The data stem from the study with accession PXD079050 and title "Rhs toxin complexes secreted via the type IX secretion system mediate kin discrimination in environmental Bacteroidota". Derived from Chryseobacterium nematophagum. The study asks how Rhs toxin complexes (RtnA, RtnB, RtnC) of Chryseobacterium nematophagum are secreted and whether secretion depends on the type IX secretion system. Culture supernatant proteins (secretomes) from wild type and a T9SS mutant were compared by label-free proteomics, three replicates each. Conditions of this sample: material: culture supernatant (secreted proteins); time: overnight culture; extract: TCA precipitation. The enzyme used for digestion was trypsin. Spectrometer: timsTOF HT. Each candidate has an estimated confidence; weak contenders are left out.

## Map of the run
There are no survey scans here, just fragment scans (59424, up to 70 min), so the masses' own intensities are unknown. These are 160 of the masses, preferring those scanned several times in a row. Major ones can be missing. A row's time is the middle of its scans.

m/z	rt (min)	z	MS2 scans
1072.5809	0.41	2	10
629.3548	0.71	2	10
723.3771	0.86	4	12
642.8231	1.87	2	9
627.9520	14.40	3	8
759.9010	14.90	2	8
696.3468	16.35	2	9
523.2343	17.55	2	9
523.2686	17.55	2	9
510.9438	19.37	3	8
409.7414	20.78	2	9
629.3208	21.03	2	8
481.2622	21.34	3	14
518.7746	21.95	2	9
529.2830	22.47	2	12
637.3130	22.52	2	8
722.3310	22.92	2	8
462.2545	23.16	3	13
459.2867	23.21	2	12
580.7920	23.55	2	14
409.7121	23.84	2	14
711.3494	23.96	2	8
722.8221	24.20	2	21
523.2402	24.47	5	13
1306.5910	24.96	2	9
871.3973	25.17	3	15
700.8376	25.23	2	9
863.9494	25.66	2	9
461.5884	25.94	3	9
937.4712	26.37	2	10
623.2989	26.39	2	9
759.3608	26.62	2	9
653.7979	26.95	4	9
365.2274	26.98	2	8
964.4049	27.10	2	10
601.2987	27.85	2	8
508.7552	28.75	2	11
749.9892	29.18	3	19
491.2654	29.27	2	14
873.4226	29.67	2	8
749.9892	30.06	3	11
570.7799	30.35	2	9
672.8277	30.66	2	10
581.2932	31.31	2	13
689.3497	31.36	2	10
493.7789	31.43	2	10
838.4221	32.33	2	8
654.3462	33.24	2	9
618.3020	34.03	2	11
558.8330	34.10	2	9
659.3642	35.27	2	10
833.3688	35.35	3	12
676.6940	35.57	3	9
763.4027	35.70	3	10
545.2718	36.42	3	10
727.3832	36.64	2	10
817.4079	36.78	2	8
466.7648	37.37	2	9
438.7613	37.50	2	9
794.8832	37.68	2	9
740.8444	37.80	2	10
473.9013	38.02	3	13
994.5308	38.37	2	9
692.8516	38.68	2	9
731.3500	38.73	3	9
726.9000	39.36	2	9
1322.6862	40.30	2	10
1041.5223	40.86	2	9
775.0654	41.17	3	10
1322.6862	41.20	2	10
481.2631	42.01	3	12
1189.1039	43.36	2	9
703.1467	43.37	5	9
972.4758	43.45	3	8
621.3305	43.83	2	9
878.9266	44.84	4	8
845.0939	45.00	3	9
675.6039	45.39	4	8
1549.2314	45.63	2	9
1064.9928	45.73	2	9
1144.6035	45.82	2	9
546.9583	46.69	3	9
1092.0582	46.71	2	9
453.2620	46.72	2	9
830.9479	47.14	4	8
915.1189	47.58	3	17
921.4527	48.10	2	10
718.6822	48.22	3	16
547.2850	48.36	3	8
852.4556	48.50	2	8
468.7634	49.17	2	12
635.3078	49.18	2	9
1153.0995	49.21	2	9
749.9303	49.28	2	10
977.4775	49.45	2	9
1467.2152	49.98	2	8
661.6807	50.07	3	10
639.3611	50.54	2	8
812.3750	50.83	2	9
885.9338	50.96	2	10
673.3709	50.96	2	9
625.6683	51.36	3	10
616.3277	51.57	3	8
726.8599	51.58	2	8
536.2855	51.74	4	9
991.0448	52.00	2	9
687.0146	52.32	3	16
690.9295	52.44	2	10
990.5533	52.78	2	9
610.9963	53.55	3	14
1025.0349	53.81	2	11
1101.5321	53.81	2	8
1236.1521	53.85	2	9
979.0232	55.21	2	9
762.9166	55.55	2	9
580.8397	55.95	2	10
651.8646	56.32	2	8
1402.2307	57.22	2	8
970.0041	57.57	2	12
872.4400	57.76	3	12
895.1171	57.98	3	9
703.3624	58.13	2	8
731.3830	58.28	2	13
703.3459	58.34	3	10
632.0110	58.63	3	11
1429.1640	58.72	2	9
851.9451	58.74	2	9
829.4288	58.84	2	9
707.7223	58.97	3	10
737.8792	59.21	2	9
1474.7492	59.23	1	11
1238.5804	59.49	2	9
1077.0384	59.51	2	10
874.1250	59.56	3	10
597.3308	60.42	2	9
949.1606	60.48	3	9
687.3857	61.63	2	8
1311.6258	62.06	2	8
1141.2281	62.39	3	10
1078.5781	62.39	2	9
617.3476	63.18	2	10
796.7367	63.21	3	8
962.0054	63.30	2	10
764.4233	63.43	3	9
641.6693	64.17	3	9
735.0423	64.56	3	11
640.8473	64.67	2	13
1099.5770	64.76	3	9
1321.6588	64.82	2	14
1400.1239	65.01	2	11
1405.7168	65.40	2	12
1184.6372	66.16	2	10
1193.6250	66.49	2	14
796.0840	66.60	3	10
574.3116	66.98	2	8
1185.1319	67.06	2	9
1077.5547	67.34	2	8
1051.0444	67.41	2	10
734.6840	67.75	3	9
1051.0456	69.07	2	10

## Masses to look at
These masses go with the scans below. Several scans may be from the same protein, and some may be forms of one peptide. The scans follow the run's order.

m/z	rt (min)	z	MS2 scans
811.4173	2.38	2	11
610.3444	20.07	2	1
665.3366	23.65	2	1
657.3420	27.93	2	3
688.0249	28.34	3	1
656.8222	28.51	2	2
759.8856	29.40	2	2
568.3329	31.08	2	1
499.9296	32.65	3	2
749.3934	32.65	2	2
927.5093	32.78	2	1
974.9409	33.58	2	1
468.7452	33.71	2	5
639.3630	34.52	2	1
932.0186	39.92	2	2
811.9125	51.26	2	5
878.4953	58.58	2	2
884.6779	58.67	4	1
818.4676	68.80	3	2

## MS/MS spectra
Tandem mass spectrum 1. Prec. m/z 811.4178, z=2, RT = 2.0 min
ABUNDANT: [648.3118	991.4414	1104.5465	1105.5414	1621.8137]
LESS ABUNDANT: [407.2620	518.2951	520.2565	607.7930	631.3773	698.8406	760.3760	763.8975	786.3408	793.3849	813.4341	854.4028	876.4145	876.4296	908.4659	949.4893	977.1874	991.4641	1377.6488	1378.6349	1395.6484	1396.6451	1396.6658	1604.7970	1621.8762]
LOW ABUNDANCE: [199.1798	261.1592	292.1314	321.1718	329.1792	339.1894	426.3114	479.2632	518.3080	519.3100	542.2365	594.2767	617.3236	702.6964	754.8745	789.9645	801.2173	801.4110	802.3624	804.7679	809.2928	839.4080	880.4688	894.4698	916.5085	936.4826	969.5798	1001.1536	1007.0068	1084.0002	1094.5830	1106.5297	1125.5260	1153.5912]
Proposed sequence: IIYQIDDIQDVMR
Est. probability: 99%
Source protein: AsnC family transcriptional regulator (D1631_15395, A0A3M7TJD9)
Fragment annotation:
ion	m/z
a_2	199.1798
b_4	518.2951
y_4	520.2565
y_10-H2O 2+	607.7930
b_5	631.3773
y_5	648.3118
y_12 2+	754.8745
y_7	876.4296
y_8	991.4414
y_9	1104.5465
y_9 M+1	1105.5414
y_11-H2O	1377.6488
y_11-NH3	1378.6349
y_11	1395.6484
y_11 M+1	1396.6451
parent	1621.8137

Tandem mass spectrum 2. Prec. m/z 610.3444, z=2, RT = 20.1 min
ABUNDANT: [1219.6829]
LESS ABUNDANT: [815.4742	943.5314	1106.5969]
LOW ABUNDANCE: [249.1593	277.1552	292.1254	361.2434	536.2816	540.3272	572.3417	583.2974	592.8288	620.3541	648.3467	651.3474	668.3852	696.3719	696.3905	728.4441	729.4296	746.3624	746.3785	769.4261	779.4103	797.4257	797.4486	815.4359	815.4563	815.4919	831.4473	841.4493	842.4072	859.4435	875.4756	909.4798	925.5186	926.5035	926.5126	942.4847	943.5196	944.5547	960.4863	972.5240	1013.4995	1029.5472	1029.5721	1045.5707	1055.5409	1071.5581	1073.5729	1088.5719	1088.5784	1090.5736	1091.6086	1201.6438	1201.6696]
Proposed sequence: IYQSRPNLTK
Est. probability: 99%
Source protein: Histidine kinase (D1632_11635, A0A3M7L8E5)
Fragment annotation:
ion	m/z
a_2	249.1593
b_2	277.1552
y_3	361.2434
y_5	572.3417
a_5	620.3541
b_5	648.3467
y_6	728.4441
y_7	815.4742
a_7	831.4473
b_7-NH3	842.4072
b_7	859.4435
y_8-H2O	925.5186
y_8-NH3	926.5035
y_8	943.5314
b_8	972.5240
b_9	1073.5729
y_9-H2O	1088.5784
y_9	1106.5969
parent	1219.6829

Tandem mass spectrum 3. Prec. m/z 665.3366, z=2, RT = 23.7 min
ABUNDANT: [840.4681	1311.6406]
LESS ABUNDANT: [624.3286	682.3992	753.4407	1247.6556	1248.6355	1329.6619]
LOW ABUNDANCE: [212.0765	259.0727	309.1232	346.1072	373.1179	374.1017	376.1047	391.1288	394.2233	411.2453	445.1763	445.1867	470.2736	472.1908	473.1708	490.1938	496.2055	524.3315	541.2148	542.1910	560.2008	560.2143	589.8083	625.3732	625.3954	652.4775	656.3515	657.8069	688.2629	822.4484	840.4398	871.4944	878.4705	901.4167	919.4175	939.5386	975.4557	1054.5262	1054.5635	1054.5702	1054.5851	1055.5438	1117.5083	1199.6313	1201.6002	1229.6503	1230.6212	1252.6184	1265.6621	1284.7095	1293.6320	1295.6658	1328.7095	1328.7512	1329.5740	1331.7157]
Proposed sequence: QM[Oxidation]DVSAGTIHVR
Est. probability: 99%
Source protein: AsnC family transcriptional regulator (D1631_15395, A0A3M7TJD9)
Fragment annotation:
ion	m/z
b_2-NH3	259.0727
b_3-H2O	373.1179
b_3-NH3	374.1017
b_3	391.1288
y_3-NH3	394.2233
y_3	411.2453
y_9 2+	470.2736
b_4-H2O	472.1908
b_4-NH3	473.1708
b_4	490.1938
y_4	524.3315
b_5-NH3	560.2008
y_5	625.3732
y_6	682.3992
b_7-NH3	688.2629
y_7	753.4407
y_8-H2O	822.4484
y_8	840.4681
b_9-H2O	901.4167
b_9	919.4175
y_9	939.5386
y_10	1054.5635
y_11	1201.6002
parent	1329.6619

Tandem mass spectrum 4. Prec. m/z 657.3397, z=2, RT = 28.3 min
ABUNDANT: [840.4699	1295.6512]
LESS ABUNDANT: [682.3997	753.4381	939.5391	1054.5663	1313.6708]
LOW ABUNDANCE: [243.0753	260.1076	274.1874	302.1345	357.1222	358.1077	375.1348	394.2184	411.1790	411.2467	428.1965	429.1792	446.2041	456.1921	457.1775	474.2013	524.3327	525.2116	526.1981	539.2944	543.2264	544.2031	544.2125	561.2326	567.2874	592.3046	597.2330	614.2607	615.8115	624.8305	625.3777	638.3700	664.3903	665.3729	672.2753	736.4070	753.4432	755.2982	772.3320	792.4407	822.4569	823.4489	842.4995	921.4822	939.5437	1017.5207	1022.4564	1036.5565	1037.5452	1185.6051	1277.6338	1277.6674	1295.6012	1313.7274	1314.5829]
Relative to scan 3, the neutral mass is about 15.99 Da lighter. Recurring here: that scan's y_3, y_4, y_5, y_6, y_7, y_8, y_9 and y_10. Moved by the same mass: that scan's b_3 to 375.1348, b_4 to 474.2013, y_11 to 1185.6051.
Proposed sequence: QMDVSAGTIHVR
Est. probability: 99%
Source protein: AsnC family transcriptional regulator (D1631_15395, A0A3M7TJD9)
Fragment annotation:
ion	m/z
b_2	260.1076
y_2	274.1874
internal DVS	302.1345
b_3-H2O	357.1222
b_3-NH3	358.1077
b_3	375.1348
y_3-NH3	394.2184
y_3	411.2467
a_4	446.2041
b_4-H2O	456.1921
b_4-NH3	457.1775
b_4	474.2013
y_4	524.3327
b_5-H2O	543.2264
b_5-NH3	544.2031
b_5	561.2326
b_6-H2O	614.2607
y_5	625.3777
y_6-H2O	664.3903
y_6-NH3	665.3729
y_6	682.3997
y_7-NH3	736.4070
y_7	753.4381
b_8-H2O	772.3320
y_8-H2O	822.4569
y_8-NH3	823.4489
y_8	840.4699
y_9	939.5391
y_10-H2O	1036.5565
y_10-NH3	1037.5452
y_10	1054.5663
y_11	1185.6051
parent	1313.6708

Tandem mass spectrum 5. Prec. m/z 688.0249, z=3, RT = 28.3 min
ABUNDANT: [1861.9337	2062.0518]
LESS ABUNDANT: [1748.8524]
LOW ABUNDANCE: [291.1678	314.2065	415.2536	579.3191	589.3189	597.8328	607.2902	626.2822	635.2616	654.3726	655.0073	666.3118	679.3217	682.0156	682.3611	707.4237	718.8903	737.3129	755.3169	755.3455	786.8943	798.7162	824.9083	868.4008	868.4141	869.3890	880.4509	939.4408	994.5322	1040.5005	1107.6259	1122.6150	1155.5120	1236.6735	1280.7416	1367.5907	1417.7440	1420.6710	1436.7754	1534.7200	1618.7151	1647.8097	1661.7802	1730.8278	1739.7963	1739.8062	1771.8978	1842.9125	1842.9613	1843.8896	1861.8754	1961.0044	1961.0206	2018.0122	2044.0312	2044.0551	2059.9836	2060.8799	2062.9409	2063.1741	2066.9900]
Proposed sequence: TVITINHKDTAIEGYDGSK
Est. probability: 99%
Source protein: Histidine kinase (D1632_11635, A0A3M7L8E5)
Fragment annotation:
ion	m/z
y_3	291.1678
b_3	314.2065
b_4	415.2536
b_11-NH3 2+	589.3189
b_11 2+	597.8328
y_6	626.2822
b_12 2+	654.3726
parent-H2O 3+	682.0156
b_13 2+	718.8903
y_7-H2O	737.3129
y_7	755.3169
y_8	868.4008
y_9	939.4408
y_10	1040.5005
y_11	1155.5120
y_13	1420.6710
b_13	1436.7754
y_14	1534.7200
y_15	1647.8097
y_16-H2O	1730.8278
y_16	1748.8524
b_16	1771.8978
y_17-H2O	1843.8896
y_17	1861.9337
y_18	1961.0044
parent	2062.0518

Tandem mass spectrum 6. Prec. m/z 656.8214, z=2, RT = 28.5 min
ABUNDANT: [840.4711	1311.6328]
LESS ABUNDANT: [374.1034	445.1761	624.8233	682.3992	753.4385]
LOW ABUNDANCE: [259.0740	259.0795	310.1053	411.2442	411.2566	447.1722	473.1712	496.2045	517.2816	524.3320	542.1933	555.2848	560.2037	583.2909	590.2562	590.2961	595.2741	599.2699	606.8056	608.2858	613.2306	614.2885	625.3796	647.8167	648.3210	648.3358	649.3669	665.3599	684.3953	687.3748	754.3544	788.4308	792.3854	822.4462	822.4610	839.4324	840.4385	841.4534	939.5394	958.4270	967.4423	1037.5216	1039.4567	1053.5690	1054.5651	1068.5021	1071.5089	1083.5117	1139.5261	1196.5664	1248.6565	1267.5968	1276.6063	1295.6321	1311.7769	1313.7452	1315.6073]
Compared with scan 3, this peptide measures about 17.03 Da lighter. The peaks in common include that scan's y_3, y_4, y_5, y_6, y_7, y_8, y_9 and y_10. Moved by the same mass: scan 3's b_3 to 374.1034, b_4 to 473.1712.
Proposed sequence: [Gln->pyro-Glu]-QM[Oxidation]DVSAGTIHVR
Est. probability: 99%
Source protein: AsnC family transcriptional regulator (D1631_15395, A0A3M7TJD9)
Fragment annotation:
ion	m/z
b_2	259.0740
b_3-CH4SO	310.1053
b_3	374.1034
y_3	411.2442
a_4	445.1761
b_4	473.1712
b_5-CH4SO	496.2045
y_4	524.3320
b_5-H2O	542.1933
b_5	560.2037
b_6-H2O	613.2306
parent-CH4SO 2+	624.8233
y_5	625.3796
parent-H2O 2+	647.8167
parent-H2O 2+ M+1	648.3210
y_6	682.3992
y_7	753.4385
y_8-H2O	822.4610
y_8	840.4711
y_9	939.5394
b_10	1039.4567
y_10	1054.5651

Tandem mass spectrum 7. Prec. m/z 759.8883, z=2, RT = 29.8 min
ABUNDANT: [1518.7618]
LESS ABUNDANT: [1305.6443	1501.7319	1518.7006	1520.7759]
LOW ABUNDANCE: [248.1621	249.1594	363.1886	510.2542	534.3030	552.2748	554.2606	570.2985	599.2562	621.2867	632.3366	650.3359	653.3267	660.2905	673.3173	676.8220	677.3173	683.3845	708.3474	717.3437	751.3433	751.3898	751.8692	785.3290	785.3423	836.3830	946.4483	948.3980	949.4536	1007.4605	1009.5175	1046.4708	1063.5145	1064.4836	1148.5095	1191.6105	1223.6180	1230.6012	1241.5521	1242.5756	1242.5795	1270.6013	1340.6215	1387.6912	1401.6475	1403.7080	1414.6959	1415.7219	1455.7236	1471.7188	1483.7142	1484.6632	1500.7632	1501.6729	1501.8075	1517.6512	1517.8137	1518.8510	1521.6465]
Proposed sequence: NVNKNIYYFDTK
Est. probability: 99%
Source protein: Histidine kinase (D1632_11635, A0A3M7L8E5)
Fragment annotation:
ion	m/z
y_2	248.1621
y_3	363.1886
y_4	510.2542
internal NIYY	554.2606
b_5	570.2985
y_10 2+	653.3267
y_5	673.3173
b_6	683.3845
y_6	836.3830
y_7	949.4536
b_8	1009.5175
y_8-NH3	1046.4708
y_8	1063.5145
y_9	1191.6105
y_10	1305.6443
y_11-NH3	1387.6912
parent	1518.7618

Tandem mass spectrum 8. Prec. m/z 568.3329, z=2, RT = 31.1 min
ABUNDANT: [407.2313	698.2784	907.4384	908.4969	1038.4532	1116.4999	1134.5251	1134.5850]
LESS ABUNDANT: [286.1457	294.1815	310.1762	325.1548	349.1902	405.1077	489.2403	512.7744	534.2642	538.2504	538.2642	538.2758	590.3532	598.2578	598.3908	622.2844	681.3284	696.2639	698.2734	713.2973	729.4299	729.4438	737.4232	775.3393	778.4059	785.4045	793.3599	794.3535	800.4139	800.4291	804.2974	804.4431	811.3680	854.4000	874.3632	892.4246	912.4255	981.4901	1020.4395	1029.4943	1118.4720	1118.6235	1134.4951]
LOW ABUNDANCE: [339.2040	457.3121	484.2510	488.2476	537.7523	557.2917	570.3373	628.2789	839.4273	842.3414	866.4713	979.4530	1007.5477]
Proposed sequence: KVGSLIMPYK
Est. probability: 90%
Source protein: Histidine kinase (D1632_11635, A0A3M7L8E5)
Fragment annotation:
ion	m/z
y_2	310.1762
y_3	407.2313
y_4	538.2642
b_6	598.3908
b_7	729.4299
y_8	908.4969
y_9	1007.5477

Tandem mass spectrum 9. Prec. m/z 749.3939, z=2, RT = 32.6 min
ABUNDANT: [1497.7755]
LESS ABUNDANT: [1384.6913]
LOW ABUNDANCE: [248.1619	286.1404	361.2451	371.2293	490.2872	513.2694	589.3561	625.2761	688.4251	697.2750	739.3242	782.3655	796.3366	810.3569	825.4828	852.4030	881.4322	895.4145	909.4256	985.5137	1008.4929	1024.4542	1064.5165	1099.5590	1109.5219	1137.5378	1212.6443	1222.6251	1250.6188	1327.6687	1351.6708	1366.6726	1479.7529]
Proposed sequence: IGDINC[Carbamidomethyl]HVVELTK
Est. probability: 99%
Source protein: Histidine kinase (D1632_11635, A0A3M7L8E5)
Fragment annotation:
ion	m/z
y_2	248.1619
b_3	286.1404
y_3	361.2451
y_4	490.2872
b_5	513.2694
y_5	589.3561
y_6	688.4251
a_7	782.3655
b_7	810.3569
y_7	825.4828
a_8	881.4322
b_8	909.4256
y_8	985.5137
b_9	1008.4929
y_9	1099.5590
b_10	1137.5378
y_10	1212.6443
a_11	1222.6251
b_11	1250.6188
y_11	1327.6687
b_12	1351.6708
y_12-H2O	1366.6726
y_12	1384.6913
parent	1497.7755

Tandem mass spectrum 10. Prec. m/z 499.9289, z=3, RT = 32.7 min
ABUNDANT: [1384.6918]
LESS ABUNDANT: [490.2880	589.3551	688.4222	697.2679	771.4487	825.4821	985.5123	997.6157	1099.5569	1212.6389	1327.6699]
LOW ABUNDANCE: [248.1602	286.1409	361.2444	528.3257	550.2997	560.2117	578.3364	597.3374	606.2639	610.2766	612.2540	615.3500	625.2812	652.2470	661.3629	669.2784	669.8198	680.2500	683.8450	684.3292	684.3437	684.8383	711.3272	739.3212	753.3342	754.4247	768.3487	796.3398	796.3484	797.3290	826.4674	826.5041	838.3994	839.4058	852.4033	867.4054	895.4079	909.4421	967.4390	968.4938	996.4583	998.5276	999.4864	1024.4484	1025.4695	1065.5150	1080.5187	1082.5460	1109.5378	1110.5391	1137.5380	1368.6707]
The same neutral mass as scan 9, at another charge and at about the same time. The peaks in common include that scan's y_5, y_6, y_7, y_8, y_9, y_10, y_11 and y_12.
Proposed sequence: IGDINC[Carbamidomethyl]HVVELTK
Est. probability: 99%
Source protein: Histidine kinase (D1632_11635, A0A3M7L8E5)
Fragment annotation:
ion	m/z
y_2	248.1602
b_3	286.1409
y_3	361.2444
y_4	490.2880
y_5	589.3551
y_12-H2O 2+	683.8450
y_12-NH3 2+	684.3292
y_12-H2O 2+ M+1	684.3437
y_6	688.4222
y_7	825.4821
y_8-NH3	968.4938
y_8	985.5123
y_9	1099.5569
a_10	1109.5378
b_10	1137.5380
y_10	1212.6389
y_11	1327.6699
y_12	1384.6918

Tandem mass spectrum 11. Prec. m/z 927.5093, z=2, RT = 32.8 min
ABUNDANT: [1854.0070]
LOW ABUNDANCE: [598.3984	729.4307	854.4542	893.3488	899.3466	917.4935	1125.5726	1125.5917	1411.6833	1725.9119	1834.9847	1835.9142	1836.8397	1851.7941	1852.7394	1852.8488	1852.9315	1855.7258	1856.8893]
Relative to scan 8, the neutral mass is about 718.35 Da heavier. Recurring here: that scan's b_6 and b_7. Moved by the same mass: that scan's y_3 to 1125.5726 (y_10 here), y_9 to 1725.9119 (y_16 here).
Proposed sequence: KVGSLIMPYKIESSSSK
Est. probability: 90%
Source protein: Histidine kinase (D1632_11635, A0A3M7L8E5)
Fragment annotation:
ion	m/z
b_6	598.3984
b_7	729.4307
b_16 2+	854.4542
y_10	1125.5726
y_16	1725.9119
parent	1854.0070

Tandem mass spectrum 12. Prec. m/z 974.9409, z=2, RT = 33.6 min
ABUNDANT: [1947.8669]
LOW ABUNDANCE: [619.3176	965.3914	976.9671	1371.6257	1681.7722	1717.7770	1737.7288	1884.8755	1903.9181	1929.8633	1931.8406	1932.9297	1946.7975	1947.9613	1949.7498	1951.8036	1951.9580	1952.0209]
Proposed sequence: TESM[Oxidation]ISMEEYLSDKNR
Est. probability: 55%
Other candidates: another sequence or form (45%)
Source protein: AsnC family transcriptional regulator (D1631_15395, A0A3M7TJD9), if the peptide is right
Fragment annotation:
ion	m/z
y_5	619.3176
y_11	1371.6257

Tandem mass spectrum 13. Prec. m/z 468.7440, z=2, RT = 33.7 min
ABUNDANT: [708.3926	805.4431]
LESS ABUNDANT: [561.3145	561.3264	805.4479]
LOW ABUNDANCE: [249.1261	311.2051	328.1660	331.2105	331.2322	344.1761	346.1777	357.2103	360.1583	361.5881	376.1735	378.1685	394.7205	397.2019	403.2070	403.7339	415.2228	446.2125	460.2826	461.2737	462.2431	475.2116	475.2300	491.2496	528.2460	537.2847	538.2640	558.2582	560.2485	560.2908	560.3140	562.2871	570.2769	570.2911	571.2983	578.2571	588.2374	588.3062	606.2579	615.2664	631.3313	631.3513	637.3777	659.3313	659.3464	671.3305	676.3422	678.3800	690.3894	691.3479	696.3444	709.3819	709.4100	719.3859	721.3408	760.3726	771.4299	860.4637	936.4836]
Proposed sequence: MPFTEIAK
Est. probability: 95%
Source protein: AsnC family transcriptional regulator (D1631_15395, A0A3M7TJD9)
Fragment annotation:
ion	m/z
internal PFT-H2O	328.1660
y_3	331.2322
internal PFT	346.1777
internal FTE-H2O	360.1583
b_3	376.1735
internal FTE	378.1685
y_7-NH3 2+	394.7205
y_4	460.2826
internal FTEI	491.2496
y_5	561.3264
b_5-H2O	588.2374
internal PFTEI	588.3062
b_5	606.2579
y_6-H2O	690.3894
y_6	708.3926
y_7	805.4431
parent	936.4836

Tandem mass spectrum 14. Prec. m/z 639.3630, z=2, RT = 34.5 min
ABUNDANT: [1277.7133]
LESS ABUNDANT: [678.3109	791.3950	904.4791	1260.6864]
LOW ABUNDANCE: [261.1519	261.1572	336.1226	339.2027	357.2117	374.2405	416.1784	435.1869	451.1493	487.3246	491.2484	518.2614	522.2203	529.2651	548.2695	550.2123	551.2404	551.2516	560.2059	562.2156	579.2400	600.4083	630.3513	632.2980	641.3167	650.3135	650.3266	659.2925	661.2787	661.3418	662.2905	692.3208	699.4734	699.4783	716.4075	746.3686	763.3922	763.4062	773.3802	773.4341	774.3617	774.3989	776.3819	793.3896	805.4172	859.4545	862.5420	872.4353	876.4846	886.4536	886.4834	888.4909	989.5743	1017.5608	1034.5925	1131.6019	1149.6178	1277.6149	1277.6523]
Proposed sequence: KDGDYVILLNK
Est. probability: 99%
Source protein: Histidine kinase (D1632_11635, A0A3M7L8E5)
Fragment annotation:
ion	m/z
y_2	261.1572
internal GDY	336.1226
y_3-NH3	357.2117
y_3	374.2405
b_4	416.1784
internal GDYV	435.1869
internal DGDY	451.1493
y_4	487.3246
internal DYVI	491.2484
b_5-NH3	562.2156
b_5	579.2400
y_5	600.4083
parent-H2O 2+	630.3513
a_6	650.3135
b_6-NH3	661.2787
b_6	678.3109
y_6	699.4783
b_7-H2O	773.3802
b_7-NH3	774.3617
b_7	791.3950
y_7	862.5420
a_8	876.4846
b_8	904.4791
a_9	989.5743
b_9	1017.5608
y_9	1034.5925
b_10	1131.6019
y_10	1149.6178
parent	1277.7133

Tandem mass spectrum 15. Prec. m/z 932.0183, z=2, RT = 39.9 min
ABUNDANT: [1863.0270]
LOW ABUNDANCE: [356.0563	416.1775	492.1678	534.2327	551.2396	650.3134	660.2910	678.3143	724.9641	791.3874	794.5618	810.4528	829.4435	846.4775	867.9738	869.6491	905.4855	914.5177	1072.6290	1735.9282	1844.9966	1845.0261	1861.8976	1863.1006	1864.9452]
Compared with scan 14, the neutral mass is about 585.31 Da heavier. The peaks in common include scan 14's b_4, b_6 and b_7. Moved by the same mass: scan 14's y_2 to 846.4775 (y_7 here), y_4 to 1072.6290 (y_9 here).
Proposed sequence: KDGDYVILLNKIETNK
Est. probability: 90%
Source protein: Histidine kinase (D1632_11635, A0A3M7L8E5)
Fragment annotation:
ion	m/z
b_4	416.1775
a_6	650.3134
b_6-H2O	660.2910
b_6	678.3143
b_7	791.3874
y_14 2+	810.4528
y_7-NH3	829.4435
y_7	846.4775
y_15 2+	867.9738
y_9	1072.6290
parent	1863.0270

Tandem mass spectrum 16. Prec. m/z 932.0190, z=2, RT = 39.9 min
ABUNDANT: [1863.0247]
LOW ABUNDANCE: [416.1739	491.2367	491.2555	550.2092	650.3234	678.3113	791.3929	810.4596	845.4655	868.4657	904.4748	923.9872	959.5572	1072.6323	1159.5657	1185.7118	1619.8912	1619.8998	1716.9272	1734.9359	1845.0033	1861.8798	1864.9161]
The same precursor as scan 15 and at about the same time. Recurring here: that scan's b_4, b_6, b_7, y_9 and y_14 2+.
Proposed sequence: KDGDYVILLNKIETNK
Est. probability: 99%
Source protein: Histidine kinase (D1632_11635, A0A3M7L8E5)
Fragment annotation:
ion	m/z
b_4	416.1739
y_4	491.2367
b_6	678.3113
b_7	791.3929
y_14 2+	810.4596
b_8	904.4748
y_8	959.5572
y_9	1072.6323
y_10	1185.7118
y_14	1619.8998
b_15	1716.9272
y_15	1734.9359
parent	1863.0247

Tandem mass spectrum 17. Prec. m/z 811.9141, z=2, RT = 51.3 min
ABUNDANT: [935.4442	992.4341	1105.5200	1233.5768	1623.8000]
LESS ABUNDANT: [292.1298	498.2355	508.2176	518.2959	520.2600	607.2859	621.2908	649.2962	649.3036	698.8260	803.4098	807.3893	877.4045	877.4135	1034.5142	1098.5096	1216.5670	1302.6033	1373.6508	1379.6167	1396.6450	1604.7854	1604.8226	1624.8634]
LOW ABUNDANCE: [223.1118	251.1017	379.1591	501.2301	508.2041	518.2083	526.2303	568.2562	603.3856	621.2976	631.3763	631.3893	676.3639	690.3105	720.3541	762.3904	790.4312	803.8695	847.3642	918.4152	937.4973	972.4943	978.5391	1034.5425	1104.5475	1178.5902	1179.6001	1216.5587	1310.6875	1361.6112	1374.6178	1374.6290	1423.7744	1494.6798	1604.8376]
Compared with scan 1, this peptide measures about 0.99 Da heavier. Shared peaks include that scan's b_4, b_5 and y_4. Moved by the same mass: scan 1's y_5 to 649.2962, y_7 to 877.4045, y_8 to 992.4341, y_9 to 1105.5200, y_11 to 1396.6450.
Proposed sequence: IIYQIDDIQ[Deamidated]DVMR
Est. probability: 99%
Source protein: AsnC family transcriptional regulator (D1631_15395, A0A3M7TJD9)
Fragment annotation:
ion	m/z
b_4	518.2959
y_4	520.2600
a_5	603.3856
b_5	631.3763
y_5	649.2962
y_11-NH3 2+	690.3105
y_11 2+	698.8260
y_6	762.3904
parent-NH3 2+	803.4098
y_7	877.4045
y_8	992.4341
y_9	1105.5200
y_10-NH3	1216.5587
y_10	1233.5768
y_11-NH3	1379.6167
y_11	1396.6450

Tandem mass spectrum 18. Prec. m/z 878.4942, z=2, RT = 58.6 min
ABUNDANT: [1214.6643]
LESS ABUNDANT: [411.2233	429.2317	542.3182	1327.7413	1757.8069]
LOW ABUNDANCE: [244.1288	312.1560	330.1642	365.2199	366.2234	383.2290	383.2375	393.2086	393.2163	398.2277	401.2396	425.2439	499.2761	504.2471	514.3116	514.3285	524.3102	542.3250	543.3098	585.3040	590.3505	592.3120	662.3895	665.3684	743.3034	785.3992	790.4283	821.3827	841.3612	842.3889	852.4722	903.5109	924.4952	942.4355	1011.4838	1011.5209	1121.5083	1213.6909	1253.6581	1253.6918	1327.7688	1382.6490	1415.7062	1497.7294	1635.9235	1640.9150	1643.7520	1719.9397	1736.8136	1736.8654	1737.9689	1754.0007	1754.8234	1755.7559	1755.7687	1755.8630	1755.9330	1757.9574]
Proposed sequence: ELSVIPN[Deamidated]VIEASVISGK
Est. probability: 90%
Source protein: AsnC family transcriptional regulator (D1631_15395, A0A3M7TJD9)
Fragment annotation:
ion	m/z
b_3-H2O	312.1560
b_3	330.1642
a_4	401.2396
b_4-H2O	411.2233
b_4	429.2317
b_5-H2O	524.3102
b_5	542.3182
y_6	590.3505
y_8	790.4283
y_9	903.5109
y_12	1214.6643
b_12	1253.6581
y_13	1327.7413

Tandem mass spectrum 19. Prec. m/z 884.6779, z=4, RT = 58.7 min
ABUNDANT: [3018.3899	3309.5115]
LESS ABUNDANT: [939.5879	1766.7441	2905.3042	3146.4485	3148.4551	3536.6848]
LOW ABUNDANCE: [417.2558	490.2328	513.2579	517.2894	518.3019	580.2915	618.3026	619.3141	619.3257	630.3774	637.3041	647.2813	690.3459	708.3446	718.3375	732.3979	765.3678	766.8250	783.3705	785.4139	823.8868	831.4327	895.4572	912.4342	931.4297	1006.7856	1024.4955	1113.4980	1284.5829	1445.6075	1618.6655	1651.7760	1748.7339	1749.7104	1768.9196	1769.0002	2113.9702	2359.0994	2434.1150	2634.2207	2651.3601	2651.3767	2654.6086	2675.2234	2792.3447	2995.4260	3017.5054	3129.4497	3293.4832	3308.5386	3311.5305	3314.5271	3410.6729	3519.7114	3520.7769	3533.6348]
Compared with scan 1, this peptide measures about 1913.86 Da heavier. The peaks in common include scan 1's b_4. Moved by the same mass: scan 1's y_4 to 2434.1150 (y_20 here), y_8 to 2905.3042 (y_24 here), y_9 to 3018.3899 (y_25 here), y_11 to 3309.5115 (y_27 here).
Proposed sequence: IIYQIDDIQDVMRTESMISMEEYLSDKNR
Est. probability: 90%
Source protein: AsnC family transcriptional regulator (D1631_15395, A0A3M7TJD9)
Fragment annotation:
ion	m/z
y_3	417.2558
b_4	518.3019
y_5	619.3141
y_6	732.3979
y_7	895.4572
y_25 3+	1006.7856
y_8	1024.4955
y_10	1284.5829
y_20	2434.1150
y_22	2675.2234
y_24	2905.3042
y_25	3018.3899
y_26-NH3	3129.4497
y_26	3146.4485
y_27	3309.5115
Looks chimeric with: FSSC[Carbamidomethyl]GGGGGSFGAGGGFGSR, 2+, precursor 883.37. Ions: y_7 637.3041, y_8 708.3446, y_10 912.4342, y_13 1113.4980, y_19 1618.6655

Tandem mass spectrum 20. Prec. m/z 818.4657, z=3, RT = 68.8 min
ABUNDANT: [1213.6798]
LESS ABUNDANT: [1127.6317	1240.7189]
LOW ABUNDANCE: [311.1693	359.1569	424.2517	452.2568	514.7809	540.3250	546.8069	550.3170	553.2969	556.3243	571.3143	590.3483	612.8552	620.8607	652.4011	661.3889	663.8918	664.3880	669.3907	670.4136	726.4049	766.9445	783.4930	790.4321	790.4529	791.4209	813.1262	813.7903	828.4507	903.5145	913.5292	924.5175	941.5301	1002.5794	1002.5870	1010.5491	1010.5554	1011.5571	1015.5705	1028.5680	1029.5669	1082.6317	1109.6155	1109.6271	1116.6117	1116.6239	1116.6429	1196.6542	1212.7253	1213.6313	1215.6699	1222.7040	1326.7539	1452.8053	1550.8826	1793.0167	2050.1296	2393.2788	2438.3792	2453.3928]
Against scan 18, this peptide measures about 697.40 Da heavier. Recurring here: that scan's y_6, y_8 and y_9.
Proposed sequence: TQEVLKELSVIPNVIEASVISGK
Est. probability: 99%
Source protein: AsnC family transcriptional regulator (D1631_15395, A0A3M7TJD9)
Fragment annotation:
ion	m/z
internal PNV	311.1693
b_3	359.1569
y_9 2+	452.2568
b_9 2+	514.7809
b_5-H2O	553.2969
b_5	571.3143
y_6	590.3483
b_11 2+	620.8607
y_7	661.3889
y_13 2+	663.8918
y_13 2+ M+1	664.3880
b_12 2+	669.3907
b_13 2+	726.4049
b_14-H2O 2+	766.9445
y_8	790.4321
b_7	828.4507
y_9	903.5145
b_8-NH3	924.5175
b_8	941.5301
y_10	1002.5794
b_9-H2O	1010.5491
b_9	1028.5680
b_9 M+1	1029.5669
b_10-H2O	1109.6155
y_11	1116.6239
b_10	1127.6317
y_12-NH3	1196.6542
a_11	1212.7253
y_12	1213.6798
b_11-H2O	1222.7040
b_11	1240.7189
y_13	1326.7539
b_14	1550.8826
b_16	1793.0167
b_19	2050.1296
parent	2453.3928

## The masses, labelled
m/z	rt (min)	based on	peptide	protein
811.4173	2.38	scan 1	IIYQIDDIQDVMR	AsnC family transcriptional regulator (A0A3M7TJD9)
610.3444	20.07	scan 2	IYQSRPNLTK	Histidine kinase (A0A3M7L8E5)
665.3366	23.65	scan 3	QM[Oxidation]DVSAGTIHVR	AsnC family transcriptional regulator (A0A3M7TJD9)
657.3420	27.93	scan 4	QMDVSAGTIHVR	AsnC family transcriptional regulator (A0A3M7TJD9)
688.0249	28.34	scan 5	TVITINHKDTAIEGYDGSK	Histidine kinase (A0A3M7L8E5)
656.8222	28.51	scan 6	[Gln->pyro-Glu]-QM[Oxidation]DVSAGTIHVR	AsnC family transcriptional regulator (A0A3M7TJD9)
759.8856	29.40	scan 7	NVNKNIYYFDTK	Histidine kinase (A0A3M7L8E5)
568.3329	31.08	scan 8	KVGSLIMPYK	Histidine kinase (A0A3M7L8E5)
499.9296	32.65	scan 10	IGDINC[Carbamidomethyl]HVVELTK	Histidine kinase (A0A3M7L8E5)
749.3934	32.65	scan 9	IGDINC[Carbamidomethyl]HVVELTK	Histidine kinase (A0A3M7L8E5)
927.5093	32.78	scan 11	KVGSLIMPYKIESSSSK	Histidine kinase (A0A3M7L8E5)
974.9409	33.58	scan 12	TESM[Oxidation]ISMEEYLSDKNR (uncertain)	AsnC family transcriptional regulator (A0A3M7TJD9), if the peptide is right
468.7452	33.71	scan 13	MPFTEIAK	AsnC family transcriptional regulator (A0A3M7TJD9)
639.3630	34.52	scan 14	KDGDYVILLNK	Histidine kinase (A0A3M7L8E5)
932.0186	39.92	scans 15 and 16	KDGDYVILLNKIETNK	Histidine kinase (A0A3M7L8E5)
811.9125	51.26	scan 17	IIYQIDDIQ[Deamidated]DVMR	AsnC family transcriptional regulator (A0A3M7TJD9)
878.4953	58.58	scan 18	ELSVIPN[Deamidated]VIEASVISGK	AsnC family transcriptional regulator (A0A3M7TJD9)
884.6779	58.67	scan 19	IIYQIDDIQDVMRTESMISMEEYLSDKNR	AsnC family transcriptional regulator (A0A3M7TJD9)
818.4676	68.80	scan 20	TQEVLKELSVIPNVIEASVISGK	AsnC family transcriptional regulator (A0A3M7TJD9)

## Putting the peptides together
- Scans 1, 3, 4, 6, 13, 17, 18, 19 and 20: 6 peptides of AsnC family transcriptional regulator (D1631_15395, A0A3M7TJD9). These scans cover residues 22-41, 81-103 and 121-149 of its 156 residues. Scan 12 may belong here too.
- Scans 2, 5, 7, 8, 9, 10, 11, 14, 15 and 16: 8 peptides of Histidine kinase (D1632_11635, A0A3M7L8E5). These scans cover residues 62-90, 134-158 and 179-211 of its 220 residues.